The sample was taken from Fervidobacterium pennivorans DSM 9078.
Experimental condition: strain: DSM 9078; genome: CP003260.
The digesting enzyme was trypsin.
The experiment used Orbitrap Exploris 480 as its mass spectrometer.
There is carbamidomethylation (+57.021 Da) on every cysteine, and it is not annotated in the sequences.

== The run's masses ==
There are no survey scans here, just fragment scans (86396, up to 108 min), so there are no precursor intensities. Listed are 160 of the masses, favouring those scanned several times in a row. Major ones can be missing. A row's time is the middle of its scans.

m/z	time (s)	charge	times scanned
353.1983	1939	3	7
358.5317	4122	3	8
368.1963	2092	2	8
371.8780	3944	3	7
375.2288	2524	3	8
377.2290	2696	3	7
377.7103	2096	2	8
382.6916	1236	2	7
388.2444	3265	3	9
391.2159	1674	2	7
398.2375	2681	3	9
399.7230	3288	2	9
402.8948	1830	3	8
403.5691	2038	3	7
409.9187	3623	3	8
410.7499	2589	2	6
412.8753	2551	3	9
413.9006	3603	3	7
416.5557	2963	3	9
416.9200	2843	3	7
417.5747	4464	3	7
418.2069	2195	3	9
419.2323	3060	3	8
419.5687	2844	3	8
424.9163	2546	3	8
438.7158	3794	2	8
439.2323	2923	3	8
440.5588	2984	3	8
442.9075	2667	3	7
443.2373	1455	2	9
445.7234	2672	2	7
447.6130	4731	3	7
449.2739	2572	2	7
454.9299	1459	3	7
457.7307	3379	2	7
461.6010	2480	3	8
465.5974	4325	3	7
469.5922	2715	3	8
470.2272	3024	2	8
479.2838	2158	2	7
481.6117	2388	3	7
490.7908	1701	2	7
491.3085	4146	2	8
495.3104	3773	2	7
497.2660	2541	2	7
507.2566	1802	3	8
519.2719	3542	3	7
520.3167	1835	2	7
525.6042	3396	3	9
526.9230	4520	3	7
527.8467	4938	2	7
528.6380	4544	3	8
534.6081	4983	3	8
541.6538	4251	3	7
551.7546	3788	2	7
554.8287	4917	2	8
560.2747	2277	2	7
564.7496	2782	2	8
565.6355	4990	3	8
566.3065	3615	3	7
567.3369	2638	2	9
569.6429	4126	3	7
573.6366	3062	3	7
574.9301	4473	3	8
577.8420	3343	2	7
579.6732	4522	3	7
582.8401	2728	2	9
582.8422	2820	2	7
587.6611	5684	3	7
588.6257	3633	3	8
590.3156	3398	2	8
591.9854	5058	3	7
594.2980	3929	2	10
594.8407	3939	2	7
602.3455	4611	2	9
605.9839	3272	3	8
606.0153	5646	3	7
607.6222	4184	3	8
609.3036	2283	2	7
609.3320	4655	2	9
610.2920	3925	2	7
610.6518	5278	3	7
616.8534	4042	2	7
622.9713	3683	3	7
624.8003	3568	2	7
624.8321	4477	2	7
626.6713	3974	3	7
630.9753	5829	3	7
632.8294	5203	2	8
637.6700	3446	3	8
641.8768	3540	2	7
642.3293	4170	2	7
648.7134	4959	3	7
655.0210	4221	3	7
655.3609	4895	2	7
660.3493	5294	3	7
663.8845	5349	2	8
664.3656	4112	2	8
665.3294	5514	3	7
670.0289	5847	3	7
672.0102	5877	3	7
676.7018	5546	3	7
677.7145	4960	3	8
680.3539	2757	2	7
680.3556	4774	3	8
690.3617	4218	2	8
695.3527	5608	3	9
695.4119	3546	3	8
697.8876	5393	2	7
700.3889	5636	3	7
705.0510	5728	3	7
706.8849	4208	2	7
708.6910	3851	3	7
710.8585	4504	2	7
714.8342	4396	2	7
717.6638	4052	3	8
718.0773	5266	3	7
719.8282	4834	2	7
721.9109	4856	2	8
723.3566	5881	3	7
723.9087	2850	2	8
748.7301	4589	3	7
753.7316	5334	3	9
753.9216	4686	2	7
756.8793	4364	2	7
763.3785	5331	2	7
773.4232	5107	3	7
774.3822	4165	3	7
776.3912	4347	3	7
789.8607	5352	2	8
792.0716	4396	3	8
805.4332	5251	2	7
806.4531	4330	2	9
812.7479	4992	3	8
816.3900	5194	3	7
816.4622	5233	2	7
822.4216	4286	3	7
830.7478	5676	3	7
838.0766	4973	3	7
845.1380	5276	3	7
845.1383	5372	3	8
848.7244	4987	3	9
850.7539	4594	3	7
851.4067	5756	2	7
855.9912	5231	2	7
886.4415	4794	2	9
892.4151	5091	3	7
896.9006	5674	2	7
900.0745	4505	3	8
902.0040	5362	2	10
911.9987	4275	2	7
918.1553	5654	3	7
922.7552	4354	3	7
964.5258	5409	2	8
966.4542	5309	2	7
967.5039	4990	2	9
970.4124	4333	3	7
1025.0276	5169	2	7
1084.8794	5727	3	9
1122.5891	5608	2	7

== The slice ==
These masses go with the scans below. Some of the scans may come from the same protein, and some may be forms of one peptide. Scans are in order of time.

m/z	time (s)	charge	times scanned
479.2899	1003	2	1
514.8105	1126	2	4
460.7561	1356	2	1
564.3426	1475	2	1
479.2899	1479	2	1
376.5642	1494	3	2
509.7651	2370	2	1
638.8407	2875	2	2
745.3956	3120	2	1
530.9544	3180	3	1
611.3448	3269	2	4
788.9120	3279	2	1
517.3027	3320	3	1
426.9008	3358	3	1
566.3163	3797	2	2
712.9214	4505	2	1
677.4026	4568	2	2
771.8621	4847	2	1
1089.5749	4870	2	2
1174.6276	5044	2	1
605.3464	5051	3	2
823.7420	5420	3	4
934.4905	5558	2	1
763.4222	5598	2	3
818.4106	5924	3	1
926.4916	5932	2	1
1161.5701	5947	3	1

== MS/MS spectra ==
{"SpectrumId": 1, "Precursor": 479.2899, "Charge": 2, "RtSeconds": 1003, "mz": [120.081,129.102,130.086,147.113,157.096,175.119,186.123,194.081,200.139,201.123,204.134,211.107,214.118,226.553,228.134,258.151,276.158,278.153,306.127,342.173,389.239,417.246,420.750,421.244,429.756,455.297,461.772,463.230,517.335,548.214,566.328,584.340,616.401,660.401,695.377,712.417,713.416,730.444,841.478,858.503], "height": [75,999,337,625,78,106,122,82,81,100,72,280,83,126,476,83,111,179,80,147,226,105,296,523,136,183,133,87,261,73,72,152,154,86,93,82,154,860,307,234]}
Putative peptide: VQNVKLEK (99%)
What each peak is:
y1-18	129.10
y1-17	130.09
y1	147.11
int NV-28	186.12
a2	200.14
b2-17	211.11
int NV	214.12
b2	228.13
y2	276.16
b3	342.17
y3	389.24
y7-18^2+	420.75
y7-17^2+	421.24
y7^2+	429.76
int NVKL	455.30
y4	517.34
y5	616.40
y6-17	713.42
y6	730.44
y7-17	841.48
y7	858.50

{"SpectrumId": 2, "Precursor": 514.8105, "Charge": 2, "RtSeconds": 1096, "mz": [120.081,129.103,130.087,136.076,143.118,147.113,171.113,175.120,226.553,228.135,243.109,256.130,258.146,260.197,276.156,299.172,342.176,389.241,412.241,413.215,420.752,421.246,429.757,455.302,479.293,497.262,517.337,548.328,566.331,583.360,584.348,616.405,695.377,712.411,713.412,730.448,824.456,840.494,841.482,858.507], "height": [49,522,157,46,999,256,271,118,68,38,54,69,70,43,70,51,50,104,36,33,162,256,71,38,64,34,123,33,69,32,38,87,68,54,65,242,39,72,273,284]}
Compared with scan 1, the neutral mass is about 71.04 Da heavier. Recurring here: scan 1's y1, y2, y3, y4, y5, y6, y7 and y7^2+. Shifted by that mass: scan 1's b2 to 299.17 (b3 here), b3 to 413.22 (b4 here).
Putative peptide: AVQNVKLEK (99%)
What each peak is:
y1-18	129.10
y1-17	130.09
a2	143.12
y1	147.11
b2	171.11
int VQ	228.14
int QN	243.11
y2-18	258.15
y2	276.16
b3	299.17
int VQN	342.18
y3	389.24
b4	413.22
y7-18^2+	420.75
y7-17^2+	421.25
y7^2+	429.76
int NVKL	455.30
y8^2+	479.29
y4	517.34
y5	616.41
y6	730.45
y7-18	840.49
y7-17	841.48
y7	858.51

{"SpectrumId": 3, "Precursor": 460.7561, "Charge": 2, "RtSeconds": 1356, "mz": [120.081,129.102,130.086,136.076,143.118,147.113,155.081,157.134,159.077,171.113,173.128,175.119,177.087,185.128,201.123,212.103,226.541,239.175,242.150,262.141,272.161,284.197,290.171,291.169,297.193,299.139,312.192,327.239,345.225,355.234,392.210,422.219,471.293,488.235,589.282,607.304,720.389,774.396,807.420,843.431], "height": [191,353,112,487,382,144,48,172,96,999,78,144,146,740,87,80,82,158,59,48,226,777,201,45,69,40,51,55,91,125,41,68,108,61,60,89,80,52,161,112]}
Putative peptide: ISLSQTSGK (90%)
What each peak is:
y1-18	129.10
y1-17	130.09
y1	147.11
a2	173.13
b2	201.12
y3	291.17
y4	392.21
y6	607.30
y7	720.39
b8	774.40
y8	807.42

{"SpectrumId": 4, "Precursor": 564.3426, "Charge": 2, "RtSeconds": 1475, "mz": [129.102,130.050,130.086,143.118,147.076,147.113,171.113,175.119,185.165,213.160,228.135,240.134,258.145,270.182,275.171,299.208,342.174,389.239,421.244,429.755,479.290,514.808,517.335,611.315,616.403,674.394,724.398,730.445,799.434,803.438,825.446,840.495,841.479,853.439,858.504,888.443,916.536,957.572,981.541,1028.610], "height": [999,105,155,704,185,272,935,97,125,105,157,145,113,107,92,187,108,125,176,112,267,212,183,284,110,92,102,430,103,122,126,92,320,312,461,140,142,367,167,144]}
Compared with scan 2, the neutral mass is about 99.06 Da heavier. Recurring here: that scan's y1, y3, y4, y5, y6, y7, y7^2+ and y8^2+. Moved by the same mass: that scan's b2 to 270.18 (b3 here).
Putative peptide: VAVQNVKLEK (99%)
What each peak is:
y1-18	129.10
y1-17	130.09
a2	143.12
y1	147.11
b2	171.11
int VQ	228.14
y2-18	258.15
b3	270.18
int VQN	342.17
y3	389.24
y7-17^2+	421.24
y7^2+	429.76
y8^2+	479.29
y9^2+	514.81
y4	517.34
y5	616.40
y6	730.45
y7-18	840.50
y7-17	841.48
y7	858.50
y8	957.57
y9	1028.61

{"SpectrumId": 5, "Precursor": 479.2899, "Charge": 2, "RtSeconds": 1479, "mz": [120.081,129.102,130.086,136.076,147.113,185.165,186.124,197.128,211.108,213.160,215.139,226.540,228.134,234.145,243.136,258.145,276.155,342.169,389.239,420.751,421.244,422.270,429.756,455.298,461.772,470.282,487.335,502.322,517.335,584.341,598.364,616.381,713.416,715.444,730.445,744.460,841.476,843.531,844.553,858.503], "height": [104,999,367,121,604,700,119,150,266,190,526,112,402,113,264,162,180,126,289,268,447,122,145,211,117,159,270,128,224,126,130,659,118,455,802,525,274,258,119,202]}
Same precursor as scan 1, but 8 min later. Shared peaks include that scan's b2, y1, y2, y3, y4, y6, y7 and y7^2+.
Putative peptide: VQNVKLEK (99%)
What each peak is:
y1-18	129.10
y1-17	130.09
y1	147.11
b2-17	211.11
b2	228.13
y2-18	258.15
y2	276.16
y3	389.24
y7-18^2+	420.75
y7-17^2+	421.24
y7^2+	429.76
int NVKL	455.30
precursor-18^2+	470.28
y4	517.34
y6-17	713.42
y6	730.45
y7-17	841.48
y7	858.50

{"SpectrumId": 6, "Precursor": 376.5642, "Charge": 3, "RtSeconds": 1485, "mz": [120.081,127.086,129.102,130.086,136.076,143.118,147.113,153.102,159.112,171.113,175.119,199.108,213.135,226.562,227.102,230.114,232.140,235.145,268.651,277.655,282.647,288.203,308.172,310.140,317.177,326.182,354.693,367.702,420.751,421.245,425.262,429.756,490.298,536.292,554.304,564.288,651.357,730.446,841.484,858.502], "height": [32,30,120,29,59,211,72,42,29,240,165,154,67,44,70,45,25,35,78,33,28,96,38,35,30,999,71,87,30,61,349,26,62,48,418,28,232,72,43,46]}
Same neutral mass as scan 4, in a different charge state and at about the same time. The peaks in common include scan 4's b2, y1, y6, y7 and y7^2+.
Putative peptide: VAVQNVKLEK (90%)
What each peak is:
y1-18	129.10
y1-17	130.09
a2	143.12
y1	147.11
b2-18	153.10
b2	171.11
y7-18^2+	420.75
y7-17^2+	421.25
y7^2+	429.76
y6	730.45
y7-17	841.48
y7	858.50

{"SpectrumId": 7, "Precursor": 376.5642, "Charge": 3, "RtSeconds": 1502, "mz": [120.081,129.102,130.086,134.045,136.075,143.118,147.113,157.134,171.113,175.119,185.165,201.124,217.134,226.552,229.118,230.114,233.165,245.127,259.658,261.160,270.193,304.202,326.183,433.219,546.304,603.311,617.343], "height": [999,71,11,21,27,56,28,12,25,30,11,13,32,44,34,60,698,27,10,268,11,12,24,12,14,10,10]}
Putative peptide: VAVQNVKLEK (60%)
What each peak is:
y1-18	129.10
y1-17	130.09
a2	143.12
y1	147.11
b2	171.11

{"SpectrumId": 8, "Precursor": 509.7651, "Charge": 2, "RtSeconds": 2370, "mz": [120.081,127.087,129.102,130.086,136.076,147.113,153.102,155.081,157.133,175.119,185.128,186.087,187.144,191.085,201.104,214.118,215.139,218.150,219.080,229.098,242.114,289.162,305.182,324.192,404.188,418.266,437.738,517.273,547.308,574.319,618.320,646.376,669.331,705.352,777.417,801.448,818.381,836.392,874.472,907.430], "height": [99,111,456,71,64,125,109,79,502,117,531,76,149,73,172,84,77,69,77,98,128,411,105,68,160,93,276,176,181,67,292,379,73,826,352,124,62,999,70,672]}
Putative peptide: no reliable match
Several fragments fit a peptide of similar m/z: IAMSTLDGGR, charge 2, m/z 510.76; its peaks: y1 175.12, b2 185.13, y3 289.16, y4 404.19, y5 517.27, y6 618.32, y7 705.35, y8 836.39, y9 907.43

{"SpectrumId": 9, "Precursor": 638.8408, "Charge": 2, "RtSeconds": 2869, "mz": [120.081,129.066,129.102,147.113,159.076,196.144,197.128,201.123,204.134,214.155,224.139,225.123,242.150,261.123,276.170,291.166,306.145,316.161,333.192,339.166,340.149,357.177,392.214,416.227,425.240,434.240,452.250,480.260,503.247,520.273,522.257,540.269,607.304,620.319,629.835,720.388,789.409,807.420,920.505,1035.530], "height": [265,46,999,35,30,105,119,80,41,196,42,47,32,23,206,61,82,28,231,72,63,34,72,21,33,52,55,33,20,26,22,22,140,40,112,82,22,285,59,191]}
Compared with scan 3, this peptide measures about 356.17 Da heavier. The peaks in common include scan 3's y1, y3, y4, y6, y7 and y8.
Putative peptide: QIDISLSQTSGK (99%)
What each peak is:
y1-18	129.10
y1	147.11
int IS	201.12
y2	204.13
a2	214.16
b2-18	224.14
b2-17	225.12
b2	242.15
y3	291.17
b3-18	339.17
b3-17	340.15
b3	357.18
y4	392.21
b4-18	452.25
y5-17	503.25
y5	520.27
b5-17	540.27
y6	607.30
precursor-18^2+	629.84
y7	720.39
y8-18	789.41
y8	807.42
y9	920.51
y10	1035.53

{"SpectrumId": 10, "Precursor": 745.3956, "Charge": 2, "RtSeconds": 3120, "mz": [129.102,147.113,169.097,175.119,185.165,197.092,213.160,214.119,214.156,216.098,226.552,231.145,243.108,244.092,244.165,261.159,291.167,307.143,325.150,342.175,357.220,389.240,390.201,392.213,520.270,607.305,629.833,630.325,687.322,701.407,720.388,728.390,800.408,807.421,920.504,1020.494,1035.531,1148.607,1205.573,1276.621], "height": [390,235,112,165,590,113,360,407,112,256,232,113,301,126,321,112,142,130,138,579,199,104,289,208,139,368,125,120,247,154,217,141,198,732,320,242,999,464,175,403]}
Compared with scan 9, the neutral mass is about 213.11 Da heavier. Recurring here: that scan's y3, y4, y5, y6, y7, y8, y9 and y10.
Putative peptide: VNQIDISLSQTSGK (99%)
What each peak is:
y1-18	129.10
y1	147.11
b2-17	197.09
b2	214.12
int SQ	216.10
int NQ	243.11
y3	291.17
b3-17	325.15
b3	342.18
y4	392.21
y5	520.27
y6	607.31
y12-18^2+	629.83
y12-17^2+	630.33
y7	720.39
y8	807.42
y9	920.50
y10	1035.53
y11	1148.61

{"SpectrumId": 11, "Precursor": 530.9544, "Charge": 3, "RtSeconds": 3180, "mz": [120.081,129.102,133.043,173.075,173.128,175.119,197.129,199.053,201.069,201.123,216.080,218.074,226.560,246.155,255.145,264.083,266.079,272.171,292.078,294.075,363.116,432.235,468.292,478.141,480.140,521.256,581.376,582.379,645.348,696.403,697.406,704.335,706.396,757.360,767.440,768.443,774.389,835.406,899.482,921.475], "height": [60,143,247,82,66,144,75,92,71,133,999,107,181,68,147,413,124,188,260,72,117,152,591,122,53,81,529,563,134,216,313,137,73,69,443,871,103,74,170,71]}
Putative peptide: QIDISLSQTSGKWK (60%)
What each peak is:
y1-18	129.10
y6	706.40
y8	921.48

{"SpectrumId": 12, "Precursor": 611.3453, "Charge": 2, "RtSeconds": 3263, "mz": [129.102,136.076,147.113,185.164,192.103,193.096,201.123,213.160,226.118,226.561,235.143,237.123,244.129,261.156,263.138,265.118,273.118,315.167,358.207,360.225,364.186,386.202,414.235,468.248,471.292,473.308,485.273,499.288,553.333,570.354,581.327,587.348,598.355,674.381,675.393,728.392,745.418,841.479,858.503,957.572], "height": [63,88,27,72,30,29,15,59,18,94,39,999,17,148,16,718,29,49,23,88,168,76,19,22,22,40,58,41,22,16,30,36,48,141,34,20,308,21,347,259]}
Putative peptide: TYVLASNLVNK (99%)
What each peak is:
y1-18	129.10
immonium Y	136.08
y1	147.11
int VL-28	185.16
int VL	213.16
int YV-28	235.14
a2	237.12
y2-17	244.13
y2	261.16
int YV	263.14
b2	265.12
int ASN	273.12
int SNL	315.17
y3	360.23
b3	364.19
int LASN	386.20
int SNLV	414.24
y4	473.31
y5	587.35
y6	674.38
y7-17	728.39
y7	745.42
y8-17	841.48
y8	858.50
y9	957.57

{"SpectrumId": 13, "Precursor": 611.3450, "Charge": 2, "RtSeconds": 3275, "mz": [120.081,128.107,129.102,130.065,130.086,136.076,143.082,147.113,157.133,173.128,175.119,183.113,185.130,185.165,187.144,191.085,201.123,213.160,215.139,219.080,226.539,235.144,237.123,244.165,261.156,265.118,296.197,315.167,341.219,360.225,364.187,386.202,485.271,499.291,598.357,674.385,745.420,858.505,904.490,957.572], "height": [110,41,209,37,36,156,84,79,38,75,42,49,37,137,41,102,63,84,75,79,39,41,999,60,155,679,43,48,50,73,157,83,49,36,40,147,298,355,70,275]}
The same precursor as scan 12 and at about the same time. Recurring here: scan 12's b3, y1, y2, y3, y6, y7, y8 and y9.
Putative peptide: TYVLASNLVNK (99%)
What each peak is:
y1-18	129.10
y1-17	130.09
immonium Y	136.08
y1	147.11
int LA-28	157.13
int LA	185.13
int VL-28	185.17
int VL	213.16
a2	237.12
y2	261.16
b2	265.12
int SNL	315.17
y3	360.23
b3	364.19
int LASN	386.20
y6	674.39
y7	745.42
y8	858.51
y9	957.57

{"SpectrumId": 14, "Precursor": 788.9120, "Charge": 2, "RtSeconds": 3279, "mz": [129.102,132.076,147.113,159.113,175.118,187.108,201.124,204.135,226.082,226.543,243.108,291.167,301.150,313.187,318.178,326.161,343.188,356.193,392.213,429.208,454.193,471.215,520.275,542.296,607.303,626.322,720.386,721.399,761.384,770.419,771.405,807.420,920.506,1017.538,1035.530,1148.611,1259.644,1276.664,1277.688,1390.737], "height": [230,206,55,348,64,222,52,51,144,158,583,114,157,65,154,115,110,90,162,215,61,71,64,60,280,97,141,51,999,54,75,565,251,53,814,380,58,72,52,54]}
Relative to scan 10, the neutral mass is about 87.03 Da heavier. The peaks in common include scan 10's y4, y5, y6, y7, y8, y9, y10 and y11. Moved by the same mass: scan 10's b2 to 301.15 (b3 here), b3 to 429.21 (b4 here).
Putative peptide: SVNQIDISLSQTSGK (99%)
What each peak is:
y1-18	129.10
y1	147.11
a2	159.11
b2	187.11
int IS	201.12
y2	204.14
int NQ	243.11
y3	291.17
b3	301.15
int NQI	356.19
y4	392.21
b4	429.21
y5	520.28
b5	542.30
y6	607.30
y7	720.39
y8	807.42
y9	920.51
y10	1035.53
y11	1148.61
y12-17	1259.64
y12	1276.66

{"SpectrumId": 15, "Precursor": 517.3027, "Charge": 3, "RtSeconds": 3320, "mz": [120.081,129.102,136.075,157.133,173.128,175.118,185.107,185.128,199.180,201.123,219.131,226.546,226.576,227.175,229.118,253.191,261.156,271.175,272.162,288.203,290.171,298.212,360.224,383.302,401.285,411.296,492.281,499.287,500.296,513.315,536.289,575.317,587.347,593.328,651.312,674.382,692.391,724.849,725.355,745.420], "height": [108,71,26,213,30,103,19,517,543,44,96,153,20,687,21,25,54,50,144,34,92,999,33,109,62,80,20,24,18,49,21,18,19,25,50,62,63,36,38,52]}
Compared with scan 12, the neutral mass is about 328.21 Da heavier. Shared peaks include scan 12's y2, y3, y5, y6 and y7. Moved by the same mass: scan 12's b2 to 593.33 (b5 here), b3 to 692.39 (b6 here).
Putative peptide: SLKTYVLASNLVNK (90%)
What each peak is:
y1-18	129.10
immonium Y	136.08
a2	173.13
b2	201.12
y2	261.16
y3	360.22
b5-18	575.32
y5	587.35
b5	593.33
y6	674.38
b6	692.39
y7	745.42

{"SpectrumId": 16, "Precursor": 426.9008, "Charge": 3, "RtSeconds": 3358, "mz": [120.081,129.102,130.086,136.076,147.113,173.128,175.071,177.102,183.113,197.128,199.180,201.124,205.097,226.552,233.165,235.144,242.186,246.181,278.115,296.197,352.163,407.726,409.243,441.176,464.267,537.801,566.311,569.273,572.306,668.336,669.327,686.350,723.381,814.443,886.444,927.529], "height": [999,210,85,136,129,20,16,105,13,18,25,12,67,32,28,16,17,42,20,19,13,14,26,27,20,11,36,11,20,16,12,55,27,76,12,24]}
Putative peptide: FGFIKNYYVK (99%)
What each peak is:
immonium F	120.08
y1-18	129.10
y1-17	130.09
immonium Y	136.08
y1	147.11
a2	177.10
b2	205.10
int IK	242.19
y2	246.18
int NY	278.12
b3	352.16
y6^2+	407.73
y3	409.24
int NYY	441.18
y7^2+	464.27
y8^2+	537.80
y9^2+	566.31
int KNYY	569.27
y4	572.31
y5-17	669.33
y5	686.35
y6	814.44
y7	927.53

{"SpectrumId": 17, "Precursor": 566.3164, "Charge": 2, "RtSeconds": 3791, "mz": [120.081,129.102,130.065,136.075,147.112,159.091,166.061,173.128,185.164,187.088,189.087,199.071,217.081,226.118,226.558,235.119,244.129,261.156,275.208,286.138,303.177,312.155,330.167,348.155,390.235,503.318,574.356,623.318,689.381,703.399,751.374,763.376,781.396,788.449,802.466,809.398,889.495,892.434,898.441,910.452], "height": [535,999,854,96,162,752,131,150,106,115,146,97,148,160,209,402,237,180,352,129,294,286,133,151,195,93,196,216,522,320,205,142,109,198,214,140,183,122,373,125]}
Putative peptide: DTLVTEIVNK (99%)
What each peak is:
y1-18	129.10
y1	147.11
a2	189.09
b2-18	199.07
b2	217.08
y2-17	244.13
y2	261.16
b3-18	312.16
b3	330.17
y6	703.40
y7	802.47

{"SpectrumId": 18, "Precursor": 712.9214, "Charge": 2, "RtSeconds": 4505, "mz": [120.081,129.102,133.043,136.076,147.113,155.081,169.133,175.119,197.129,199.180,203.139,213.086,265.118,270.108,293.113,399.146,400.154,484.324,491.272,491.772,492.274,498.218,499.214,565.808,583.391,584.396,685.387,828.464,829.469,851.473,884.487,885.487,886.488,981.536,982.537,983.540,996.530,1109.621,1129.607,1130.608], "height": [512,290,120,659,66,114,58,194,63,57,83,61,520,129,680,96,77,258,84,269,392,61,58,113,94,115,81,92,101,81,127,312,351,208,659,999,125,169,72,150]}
Putative peptide: LKSEVQPDVIILA (75%)
What each peak is:
y2	203.14
b6	685.39
y8-17	851.47
b9	996.53
b10	1109.62

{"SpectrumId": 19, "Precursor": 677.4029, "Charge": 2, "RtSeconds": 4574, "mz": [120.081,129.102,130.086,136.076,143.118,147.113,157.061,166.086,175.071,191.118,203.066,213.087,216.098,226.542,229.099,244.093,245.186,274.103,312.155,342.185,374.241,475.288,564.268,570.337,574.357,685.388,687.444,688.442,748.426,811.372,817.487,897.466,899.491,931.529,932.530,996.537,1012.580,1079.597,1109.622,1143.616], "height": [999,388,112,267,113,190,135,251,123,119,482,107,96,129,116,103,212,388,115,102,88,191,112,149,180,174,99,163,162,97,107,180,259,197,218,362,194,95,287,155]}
Putative peptide: LKSEVQPDVIIL (80%)
What each peak is:
y2	245.19
b6	685.39
b8	897.47
b9	996.54
b10	1109.62

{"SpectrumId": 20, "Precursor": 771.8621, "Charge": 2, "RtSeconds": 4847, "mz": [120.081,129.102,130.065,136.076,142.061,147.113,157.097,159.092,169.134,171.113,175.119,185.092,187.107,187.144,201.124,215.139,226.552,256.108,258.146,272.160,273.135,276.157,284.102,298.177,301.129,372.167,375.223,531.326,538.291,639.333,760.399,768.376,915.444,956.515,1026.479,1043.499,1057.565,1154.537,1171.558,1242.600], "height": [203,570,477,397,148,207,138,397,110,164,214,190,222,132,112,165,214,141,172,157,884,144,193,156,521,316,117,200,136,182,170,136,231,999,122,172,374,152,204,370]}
Putative peptide: NWAQQFETYVEK (99%)
What each peak is:
immonium F	120.08
y1-18	129.10
immonium Y	136.08
y1	147.11
immonium W	159.09
y2-18	258.15
a2	273.14
y2	276.16
b2-17	284.10
b2	301.13
b3	372.17
y3	375.22
y4	538.29
y5	639.33
y6	768.38
y7	915.44
y8-17	1026.48
y8	1043.50
y9-17	1154.54
y9	1171.56
y10	1242.60

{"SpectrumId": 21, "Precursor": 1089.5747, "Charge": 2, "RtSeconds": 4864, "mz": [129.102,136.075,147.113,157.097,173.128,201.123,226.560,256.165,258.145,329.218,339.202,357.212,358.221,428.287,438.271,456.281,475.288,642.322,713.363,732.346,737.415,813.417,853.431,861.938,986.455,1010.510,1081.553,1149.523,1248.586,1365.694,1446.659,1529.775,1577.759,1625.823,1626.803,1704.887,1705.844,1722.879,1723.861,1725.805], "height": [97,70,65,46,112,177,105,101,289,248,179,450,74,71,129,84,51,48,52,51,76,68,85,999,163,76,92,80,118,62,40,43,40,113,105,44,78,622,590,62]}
Putative peptide: TVGVVPPYGNLASADYVNTIK (99%)
What each peak is:
y1-18	129.10
immonium Y	136.08
y1	147.11
int VG	157.10
a2	173.13
b2	201.12
int VGV	256.17
b3	258.15
a4	329.22
b4-18	339.20
b4	357.21
a5	428.29
b5-18	438.27
b5	456.28
y4	475.29
int PPYGNL	642.32
y6	737.42
y15^2+	813.42
y16-17^2+	853.43
y16^2+	861.94
y9	1010.51
y10	1081.55
y13	1365.69
y15	1625.82
y16-17	1705.84
y16	1722.88

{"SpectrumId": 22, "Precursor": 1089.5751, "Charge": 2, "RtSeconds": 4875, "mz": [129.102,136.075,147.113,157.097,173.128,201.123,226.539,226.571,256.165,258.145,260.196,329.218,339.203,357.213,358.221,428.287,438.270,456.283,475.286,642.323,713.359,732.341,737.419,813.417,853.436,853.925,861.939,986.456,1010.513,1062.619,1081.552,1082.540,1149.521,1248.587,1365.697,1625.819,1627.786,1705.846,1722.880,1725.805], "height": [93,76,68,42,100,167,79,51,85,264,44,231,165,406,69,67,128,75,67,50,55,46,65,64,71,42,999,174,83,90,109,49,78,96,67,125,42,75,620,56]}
Same precursor as scan 21 and at about the same time. Shared peaks include that scan's y6, y9, y10, y13, y15, y15^2+, y16 and y16^2+.
Putative peptide: TVGVVPPYGNLASADYVNTIK (99%)
What each peak is:
y1-18	129.10
immonium Y	136.08
y1	147.11
int VG	157.10
a2	173.13
b2	201.12
int VGV	256.17
b3	258.15
y2	260.20
a4	329.22
b4-18	339.20
b4	357.21
a5	428.29
b5-18	438.27
b5	456.28
y4	475.29
int PPYGNL	642.32
y6	737.42
y15^2+	813.42
y16^2+	861.94
y9	1010.51
y10	1081.55
y13	1365.70
y15	1625.82
y16-17	1705.85
y16	1722.88

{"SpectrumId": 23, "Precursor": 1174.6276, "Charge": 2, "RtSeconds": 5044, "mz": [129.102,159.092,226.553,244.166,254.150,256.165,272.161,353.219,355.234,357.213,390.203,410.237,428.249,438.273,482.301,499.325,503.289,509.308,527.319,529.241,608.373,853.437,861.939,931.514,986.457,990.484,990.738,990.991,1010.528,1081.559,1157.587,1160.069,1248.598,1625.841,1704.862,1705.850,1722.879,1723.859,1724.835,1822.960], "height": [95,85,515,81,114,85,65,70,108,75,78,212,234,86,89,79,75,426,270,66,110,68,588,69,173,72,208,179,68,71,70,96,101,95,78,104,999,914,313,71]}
Against scan 22, this peptide measures about 170.11 Da heavier. Recurring here: scan 22's y9, y10, y15, y16 and y16^2+. Moved by the same mass: that scan's b3 to 428.25 (b5 here), b4 to 527.32 (b6 here).
Putative peptide: VATVGVVPPYGNLASADYVNTIK (90%)
What each peak is:
y1-18	129.10
a3	244.17
b3-18	254.15
int VGV	256.17
b3	272.16
b4-18	353.22
int VGVV	355.23
int TVGV	357.21
b5-18	410.24
b5	428.25
a6	499.33
b6-18	509.31
b6	527.32
int PPYGN	529.24
b7-18	608.37
y16-17^2+	853.44
y16^2+	861.94
y9	1010.53
y10	1081.56
y15	1625.84
y16-18	1704.86
y16-17	1705.85
y16	1722.88

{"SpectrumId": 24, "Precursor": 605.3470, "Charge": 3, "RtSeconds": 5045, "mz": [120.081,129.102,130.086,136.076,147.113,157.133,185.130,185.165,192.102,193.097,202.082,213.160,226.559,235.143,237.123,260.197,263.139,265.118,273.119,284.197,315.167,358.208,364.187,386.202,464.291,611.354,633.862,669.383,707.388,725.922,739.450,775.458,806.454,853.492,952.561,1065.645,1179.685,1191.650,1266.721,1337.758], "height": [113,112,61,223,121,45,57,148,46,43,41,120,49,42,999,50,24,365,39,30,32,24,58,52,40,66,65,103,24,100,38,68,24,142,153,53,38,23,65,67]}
Compared with scan 12, this peptide measures about 592.34 Da heavier. Recurring here: that scan's b2, b3 and y1. Shifted by that mass: scan 12's y2 to 853.49 (y7 here), y3 to 952.56 (y8 here), y4 to 1065.65 (y9 here), y5 to 1179.69 (y10 here), y6 to 1266.72 (y11 here).
Putative peptide: TYVLASNLVNKFGFIK (99%)
What each peak is:
immonium F	120.08
y1-18	129.10
y1-17	130.09
immonium Y	136.08
y1	147.11
int LA-28	157.13
int LA	185.13
int VL-28	185.17
int SN	202.08
int VL	213.16
int YV-28	235.14
a2	237.12
y2	260.20
int YV	263.14
b2	265.12
int ASN	273.12
int VLA	284.20
int SNL	315.17
b3	364.19
int LASN	386.20
y4	464.29
y5	611.35
y11^2+	633.86
y12^2+	669.38
y13^2+	725.92
y6	739.45
y14^2+	775.46
y7	853.49
y8	952.56
y9	1065.65
y10	1179.69
y11	1266.72
y12	1337.76

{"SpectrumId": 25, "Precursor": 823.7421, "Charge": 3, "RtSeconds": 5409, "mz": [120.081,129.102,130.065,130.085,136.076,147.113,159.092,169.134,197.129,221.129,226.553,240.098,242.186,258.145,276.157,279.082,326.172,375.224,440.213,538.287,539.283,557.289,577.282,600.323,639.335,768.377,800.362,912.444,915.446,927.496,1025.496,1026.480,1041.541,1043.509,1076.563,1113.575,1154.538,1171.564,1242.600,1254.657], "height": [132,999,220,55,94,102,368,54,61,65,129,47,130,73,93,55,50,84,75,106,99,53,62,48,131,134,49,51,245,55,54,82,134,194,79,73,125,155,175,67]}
Compared with scan 20, this peptide measures about 926.49 Da heavier. Recurring here: that scan's y3, y4, y5, y6, y7, y8, y9 and y10.
Putative peptide: IKPVENVM[Oxidation]NWAQQFETYVEK (99%)
What each peak is:
immonium F	120.08
y1-18	129.10
y1-17	130.09
immonium Y	136.08
y1	147.11
immonium W	159.09
int PV-28	169.13
int PV	197.13
b2	242.19
y2-18	258.15
y2	276.16
int PVE	326.17
y3	375.22
int PVEN	440.21
y4	538.29
int PVENV	539.28
y9-18^2+	577.28
y5	639.34
y6	768.38
y7	915.45
b8	927.50
y8-18	1025.50
y8-17	1026.48
b9	1041.54
y8	1043.51
y9-17	1154.54
y9	1171.56
y10	1242.60

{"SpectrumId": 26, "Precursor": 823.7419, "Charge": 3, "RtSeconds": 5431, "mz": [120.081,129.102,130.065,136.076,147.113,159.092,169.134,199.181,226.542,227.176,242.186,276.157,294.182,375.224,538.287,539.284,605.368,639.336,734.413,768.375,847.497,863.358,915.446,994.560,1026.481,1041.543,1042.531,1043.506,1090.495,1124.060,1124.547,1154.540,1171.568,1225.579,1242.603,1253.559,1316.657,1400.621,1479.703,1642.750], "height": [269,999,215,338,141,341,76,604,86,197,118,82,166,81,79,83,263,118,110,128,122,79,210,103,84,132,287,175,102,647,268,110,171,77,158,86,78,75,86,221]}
Same precursor as scan 25 and at about the same time. The peaks in common include that scan's y3, y4, y5, y6, y7, y8, y9 and y10.
Putative peptide: IKPVENVM[Oxidation]NWAQQFETYVEK (99%)
What each peak is:
immonium F	120.08
y1-18	129.10
immonium Y	136.08
y1	147.11
immonium W	159.09
b2	242.19
y2	276.16
y3	375.22
y4	538.29
int PVENV	539.28
y5	639.34
y6	768.38
y7	915.45
y8-17	1026.48
b9	1041.54
y8	1043.51
y9-17	1154.54
y9	1171.57
y10-17	1225.58
y10	1242.60

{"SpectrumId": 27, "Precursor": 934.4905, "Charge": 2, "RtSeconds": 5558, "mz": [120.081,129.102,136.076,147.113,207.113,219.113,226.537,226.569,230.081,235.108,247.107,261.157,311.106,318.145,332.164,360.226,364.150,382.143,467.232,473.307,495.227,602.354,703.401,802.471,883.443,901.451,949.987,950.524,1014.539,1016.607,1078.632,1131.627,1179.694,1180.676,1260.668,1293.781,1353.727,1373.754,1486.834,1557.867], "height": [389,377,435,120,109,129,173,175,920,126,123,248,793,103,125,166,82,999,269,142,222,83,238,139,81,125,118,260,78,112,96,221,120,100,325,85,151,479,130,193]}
Against scan 17, this peptide measures about 736.35 Da heavier. The peaks in common include scan 17's y1, y2, y6 and y7.
Putative peptide: YM[Oxidation]AILEDTLVTEIVNK (99%)
What each peak is:
y1-18	129.10
immonium Y	136.08
y1	147.11
b2-64	247.11
y2	261.16
b2	311.11
b3-64	318.15
int M[Oxidation]AI	332.16
y3	360.23
b3	382.14
a4	467.23
y4	473.31
b4	495.23
y5	602.35
y6	703.40
y7	802.47
y9	1016.61
y10	1131.63
y11	1260.67
y12	1373.75
y13	1486.83
y14	1557.87

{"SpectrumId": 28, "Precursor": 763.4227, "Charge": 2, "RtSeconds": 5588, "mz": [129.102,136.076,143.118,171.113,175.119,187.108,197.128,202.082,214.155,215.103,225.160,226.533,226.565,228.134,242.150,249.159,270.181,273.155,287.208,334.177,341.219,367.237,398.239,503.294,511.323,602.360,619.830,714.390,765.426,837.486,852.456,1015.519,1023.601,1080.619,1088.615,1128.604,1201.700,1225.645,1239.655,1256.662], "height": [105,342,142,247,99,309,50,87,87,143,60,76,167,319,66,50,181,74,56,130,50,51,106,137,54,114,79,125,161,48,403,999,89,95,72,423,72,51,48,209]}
Putative peptide: GLVQIYSYVSQLR (99%)
What each peak is:
immonium Y	136.08
a2	143.12
b2	171.11
y1	175.12
int VS	187.11
int QI-28	214.16
int VQ	228.13
int QI	242.15
b3	270.18
int LVQ	341.22
b4	398.24
y4	503.29
b5	511.32
y5	602.36
y10-18^2+	619.83
y6	765.43
y7	852.46
y8	1015.52
y9	1128.60
y10	1256.66
Apparently also in the isolation window: GIYIGPVLPAWVNK, charge 2, m/z 763.94; its peaks: b3 334.18, y6 714.39, y9 1023.60, y10 1080.62

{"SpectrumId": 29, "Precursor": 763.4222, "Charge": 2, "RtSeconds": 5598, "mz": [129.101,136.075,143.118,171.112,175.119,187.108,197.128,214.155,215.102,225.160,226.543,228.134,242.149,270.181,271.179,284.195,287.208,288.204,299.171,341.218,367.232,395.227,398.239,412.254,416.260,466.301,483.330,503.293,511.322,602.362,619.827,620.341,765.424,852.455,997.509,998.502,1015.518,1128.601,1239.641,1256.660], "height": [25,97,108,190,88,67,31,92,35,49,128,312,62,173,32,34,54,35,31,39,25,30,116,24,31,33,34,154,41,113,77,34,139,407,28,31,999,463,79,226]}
The same precursor as scan 28 and at about the same time. Shared peaks include that scan's y1, y4, y5, y6, y7, y8, y9 and y10.
Putative peptide: GLVQIYSYVSQLR (99%)
What each peak is:
immonium Y	136.08
a2	143.12
b2	171.11
y1	175.12
int VS	187.11
int QI-28	214.16
int VQ	228.13
int QI	242.15
b3	270.18
y2-17	271.18
y2	288.20
int LVQ	341.22
b4	398.24
y3	416.26
a5	483.33
y4	503.29
b5	511.32
y5	602.36
y10-18^2+	619.83
y6	765.42
y7	852.46
y8-18	997.51
y8	1015.52
y9	1128.60
y10-17	1239.64
y10	1256.66

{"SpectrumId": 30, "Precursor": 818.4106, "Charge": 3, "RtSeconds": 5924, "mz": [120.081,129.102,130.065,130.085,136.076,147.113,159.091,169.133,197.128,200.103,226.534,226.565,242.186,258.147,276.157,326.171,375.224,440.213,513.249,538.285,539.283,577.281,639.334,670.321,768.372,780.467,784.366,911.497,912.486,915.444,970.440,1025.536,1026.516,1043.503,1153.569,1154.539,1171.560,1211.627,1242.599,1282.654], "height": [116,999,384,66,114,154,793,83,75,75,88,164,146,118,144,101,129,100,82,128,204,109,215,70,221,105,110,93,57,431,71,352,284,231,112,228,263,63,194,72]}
Compared with scan 26, this peptide measures about 15.99 Da lighter. Shared peaks include scan 26's y3, y4, y5, y6, y7, y8, y9 and y10. Shifted by that mass: that scan's b9 to 1025.54.
Putative peptide: IKPVENVMNWAQQFETYVEK (99%)
What each peak is:
immonium F	120.08
y1-18	129.10
y1-17	130.09
immonium Y	136.08
y1	147.11
immonium W	159.09
int PV-28	169.13
int PV	197.13
int AQ	200.10
b2	242.19
y2-18	258.15
y2	276.16
int PVE	326.17
y3	375.22
int PVEN	440.21
y8-18^2+	513.25
y4	538.29
int PVENV	539.28
y9-18^2+	577.28
y5	639.33
int PVENVM	670.32
y6	768.37
b7	780.47
b8	911.50
y7	915.44
b9	1025.54
y8	1043.50
y9-17	1154.54
y9	1171.56
b10	1211.63
y10	1242.60
b11	1282.65

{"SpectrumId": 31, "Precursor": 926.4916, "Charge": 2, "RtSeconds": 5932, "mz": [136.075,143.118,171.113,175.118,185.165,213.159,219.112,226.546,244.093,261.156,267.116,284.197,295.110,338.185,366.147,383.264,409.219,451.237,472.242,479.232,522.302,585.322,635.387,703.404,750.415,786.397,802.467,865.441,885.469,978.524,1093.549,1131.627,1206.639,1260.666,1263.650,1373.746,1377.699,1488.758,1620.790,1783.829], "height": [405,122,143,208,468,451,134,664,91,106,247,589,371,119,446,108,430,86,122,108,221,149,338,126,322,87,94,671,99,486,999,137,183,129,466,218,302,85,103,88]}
Compared with scan 27, the neutral mass is about 16.00 Da lighter. The peaks in common include that scan's y2, y6, y7, y10, y11 and y12. Moved by the same mass: that scan's b2 to 295.11, b3 to 366.15, b4 to 479.23.
Putative peptide: YMAILEDTLVTEIVNK (99%)
What each peak is:
immonium Y	136.08
y2	261.16
a2	267.12
b2	295.11
b3	366.15
a4	451.24
b4	479.23
y5-17	585.32
y6	703.40
y7	802.47
y10	1131.63
y11	1260.67
y12	1373.75

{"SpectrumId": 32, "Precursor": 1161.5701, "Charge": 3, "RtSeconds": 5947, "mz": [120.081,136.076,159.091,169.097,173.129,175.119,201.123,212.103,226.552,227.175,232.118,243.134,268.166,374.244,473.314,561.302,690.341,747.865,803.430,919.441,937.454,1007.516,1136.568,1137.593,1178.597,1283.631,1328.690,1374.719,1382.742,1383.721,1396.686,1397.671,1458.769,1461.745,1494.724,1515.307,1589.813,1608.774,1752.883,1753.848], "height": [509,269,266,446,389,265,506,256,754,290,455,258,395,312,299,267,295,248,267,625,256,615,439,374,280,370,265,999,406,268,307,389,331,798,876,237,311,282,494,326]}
Putative peptide: SIIEYTNSHIGIWNVFNPNFEGFIEGDITR (90%)
What each peak is:
immonium F	120.08
immonium Y	136.08
immonium W	159.09
a2	173.13
y1	175.12
b2	201.12
int NP	212.10
int II	227.18
int IE	243.13
y5	561.30
y6	690.34
y13^2+	747.87
y7	803.43
y16-17^2+	919.44
y9	1007.52
y10	1136.57
y11	1283.63
b12	1328.69
y12	1397.67
y13	1494.72
y14	1608.77

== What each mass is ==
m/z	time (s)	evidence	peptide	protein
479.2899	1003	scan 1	VQNVKLEK	5'-nucleotidase/2',3'-cyclic phosphodiesterase-like hydrolase (H9UC67)
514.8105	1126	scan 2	AVQNVKLEK	5'-nucleotidase/2',3'-cyclic phosphodiesterase-like hydrolase (H9UC67)
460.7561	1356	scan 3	ISLSQTSGK	5'-nucleotidase/2',3'-cyclic phosphodiesterase-like hydrolase (H9UC67)
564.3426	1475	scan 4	VAVQNVKLEK	5'-nucleotidase/2',3'-cyclic phosphodiesterase-like hydrolase (H9UC67)
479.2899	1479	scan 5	VQNVKLEK	5'-nucleotidase/2',3'-cyclic phosphodiesterase-like hydrolase (H9UC67)
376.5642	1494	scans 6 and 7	VAVQNVKLEK	5'-nucleotidase/2',3'-cyclic phosphodiesterase-like hydrolase (H9UC67)
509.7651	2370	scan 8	no label	-
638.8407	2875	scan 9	QIDISLSQTSGK	5'-nucleotidase/2',3'-cyclic phosphodiesterase-like hydrolase (H9UC67)
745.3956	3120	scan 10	VNQIDISLSQTSGK	5'-nucleotidase/2',3'-cyclic phosphodiesterase-like hydrolase (H9UC67)
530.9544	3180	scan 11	QIDISLSQTSGKWK (uncertain)	5'-nucleotidase/2',3'-cyclic phosphodiesterase-like hydrolase (H9UC67), if the peptide is right
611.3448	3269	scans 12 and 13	TYVLASNLVNK	5'-nucleotidase/2',3'-cyclic phosphodiesterase-like hydrolase (H9UC67)
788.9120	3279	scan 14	SVNQIDISLSQTSGK	5'-nucleotidase/2',3'-cyclic phosphodiesterase-like hydrolase (H9UC67)
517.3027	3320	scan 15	SLKTYVLASNLVNK	5'-nucleotidase/2',3'-cyclic phosphodiesterase-like hydrolase (H9UC67)
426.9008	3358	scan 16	FGFIKNYYVK	5'-nucleotidase/2',3'-cyclic phosphodiesterase-like hydrolase (H9UC67)
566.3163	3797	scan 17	DTLVTEIVNK	5'-nucleotidase/2',3'-cyclic phosphodiesterase-like hydrolase (H9UC67)
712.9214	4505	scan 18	LKSEVQPDVIILA (uncertain)	5'-nucleotidase/2',3'-cyclic phosphodiesterase-like hydrolase (H9UC67), if the peptide is right
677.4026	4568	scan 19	LKSEVQPDVIIL (uncertain)	5'-nucleotidase/2',3'-cyclic phosphodiesterase-like hydrolase (H9UC67), if the peptide is right
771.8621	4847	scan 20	NWAQQFETYVEK	5'-nucleotidase/2',3'-cyclic phosphodiesterase-like hydrolase (H9UC67)
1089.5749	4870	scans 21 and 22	TVGVVPPYGNLASADYVNTIK	5'-nucleotidase/2',3'-cyclic phosphodiesterase-like hydrolase (H9UC67)
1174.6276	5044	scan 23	VATVGVVPPYGNLASADYVNTIK	5'-nucleotidase/2',3'-cyclic phosphodiesterase-like hydrolase (H9UC67)
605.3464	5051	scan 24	TYVLASNLVNKFGFIK	5'-nucleotidase/2',3'-cyclic phosphodiesterase-like hydrolase (H9UC67)
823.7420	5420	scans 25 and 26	IKPVENVM[Oxidation]NWAQQFETYVEK	5'-nucleotidase/2',3'-cyclic phosphodiesterase-like hydrolase (H9UC67)
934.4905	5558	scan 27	YM[Oxidation]AILEDTLVTEIVNK	5'-nucleotidase/2',3'-cyclic phosphodiesterase-like hydrolase (H9UC67)
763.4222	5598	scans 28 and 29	GLVQIYSYVSQLR	5'-nucleotidase/2',3'-cyclic phosphodiesterase-like hydrolase (H9UC67)
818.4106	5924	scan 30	IKPVENVMNWAQQFETYVEK	5'-nucleotidase/2',3'-cyclic phosphodiesterase-like hydrolase (H9UC67)
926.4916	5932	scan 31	YMAILEDTLVTEIVNK	5'-nucleotidase/2',3'-cyclic phosphodiesterase-like hydrolase (H9UC67)
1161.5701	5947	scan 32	SIIEYTNSHIGIWNVFNPNFEGFIEGDITR	5'-nucleotidase/2',3'-cyclic phosphodiesterase-like hydrolase (H9UC67)

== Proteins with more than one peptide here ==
- Scans 1, 2, 3, 4, 5, 6, 9, 10, 12, 13, 14, 15, 16, 17, 20, 21, 22, 23, 24, 25, 26, 27, 28, 29, 30, 31 and 32: 19 peptides of 5'-nucleotidase/2',3'-cyclic phosphodiesterase-like hydrolase (Ferpe_1001, H9UC67). These scans cover residues 54-66, 132-155, 163-185, 269-283, 289-318 and 336-381 of its 599 residues. Scans 7, 11, 18 and 19 may belong here too.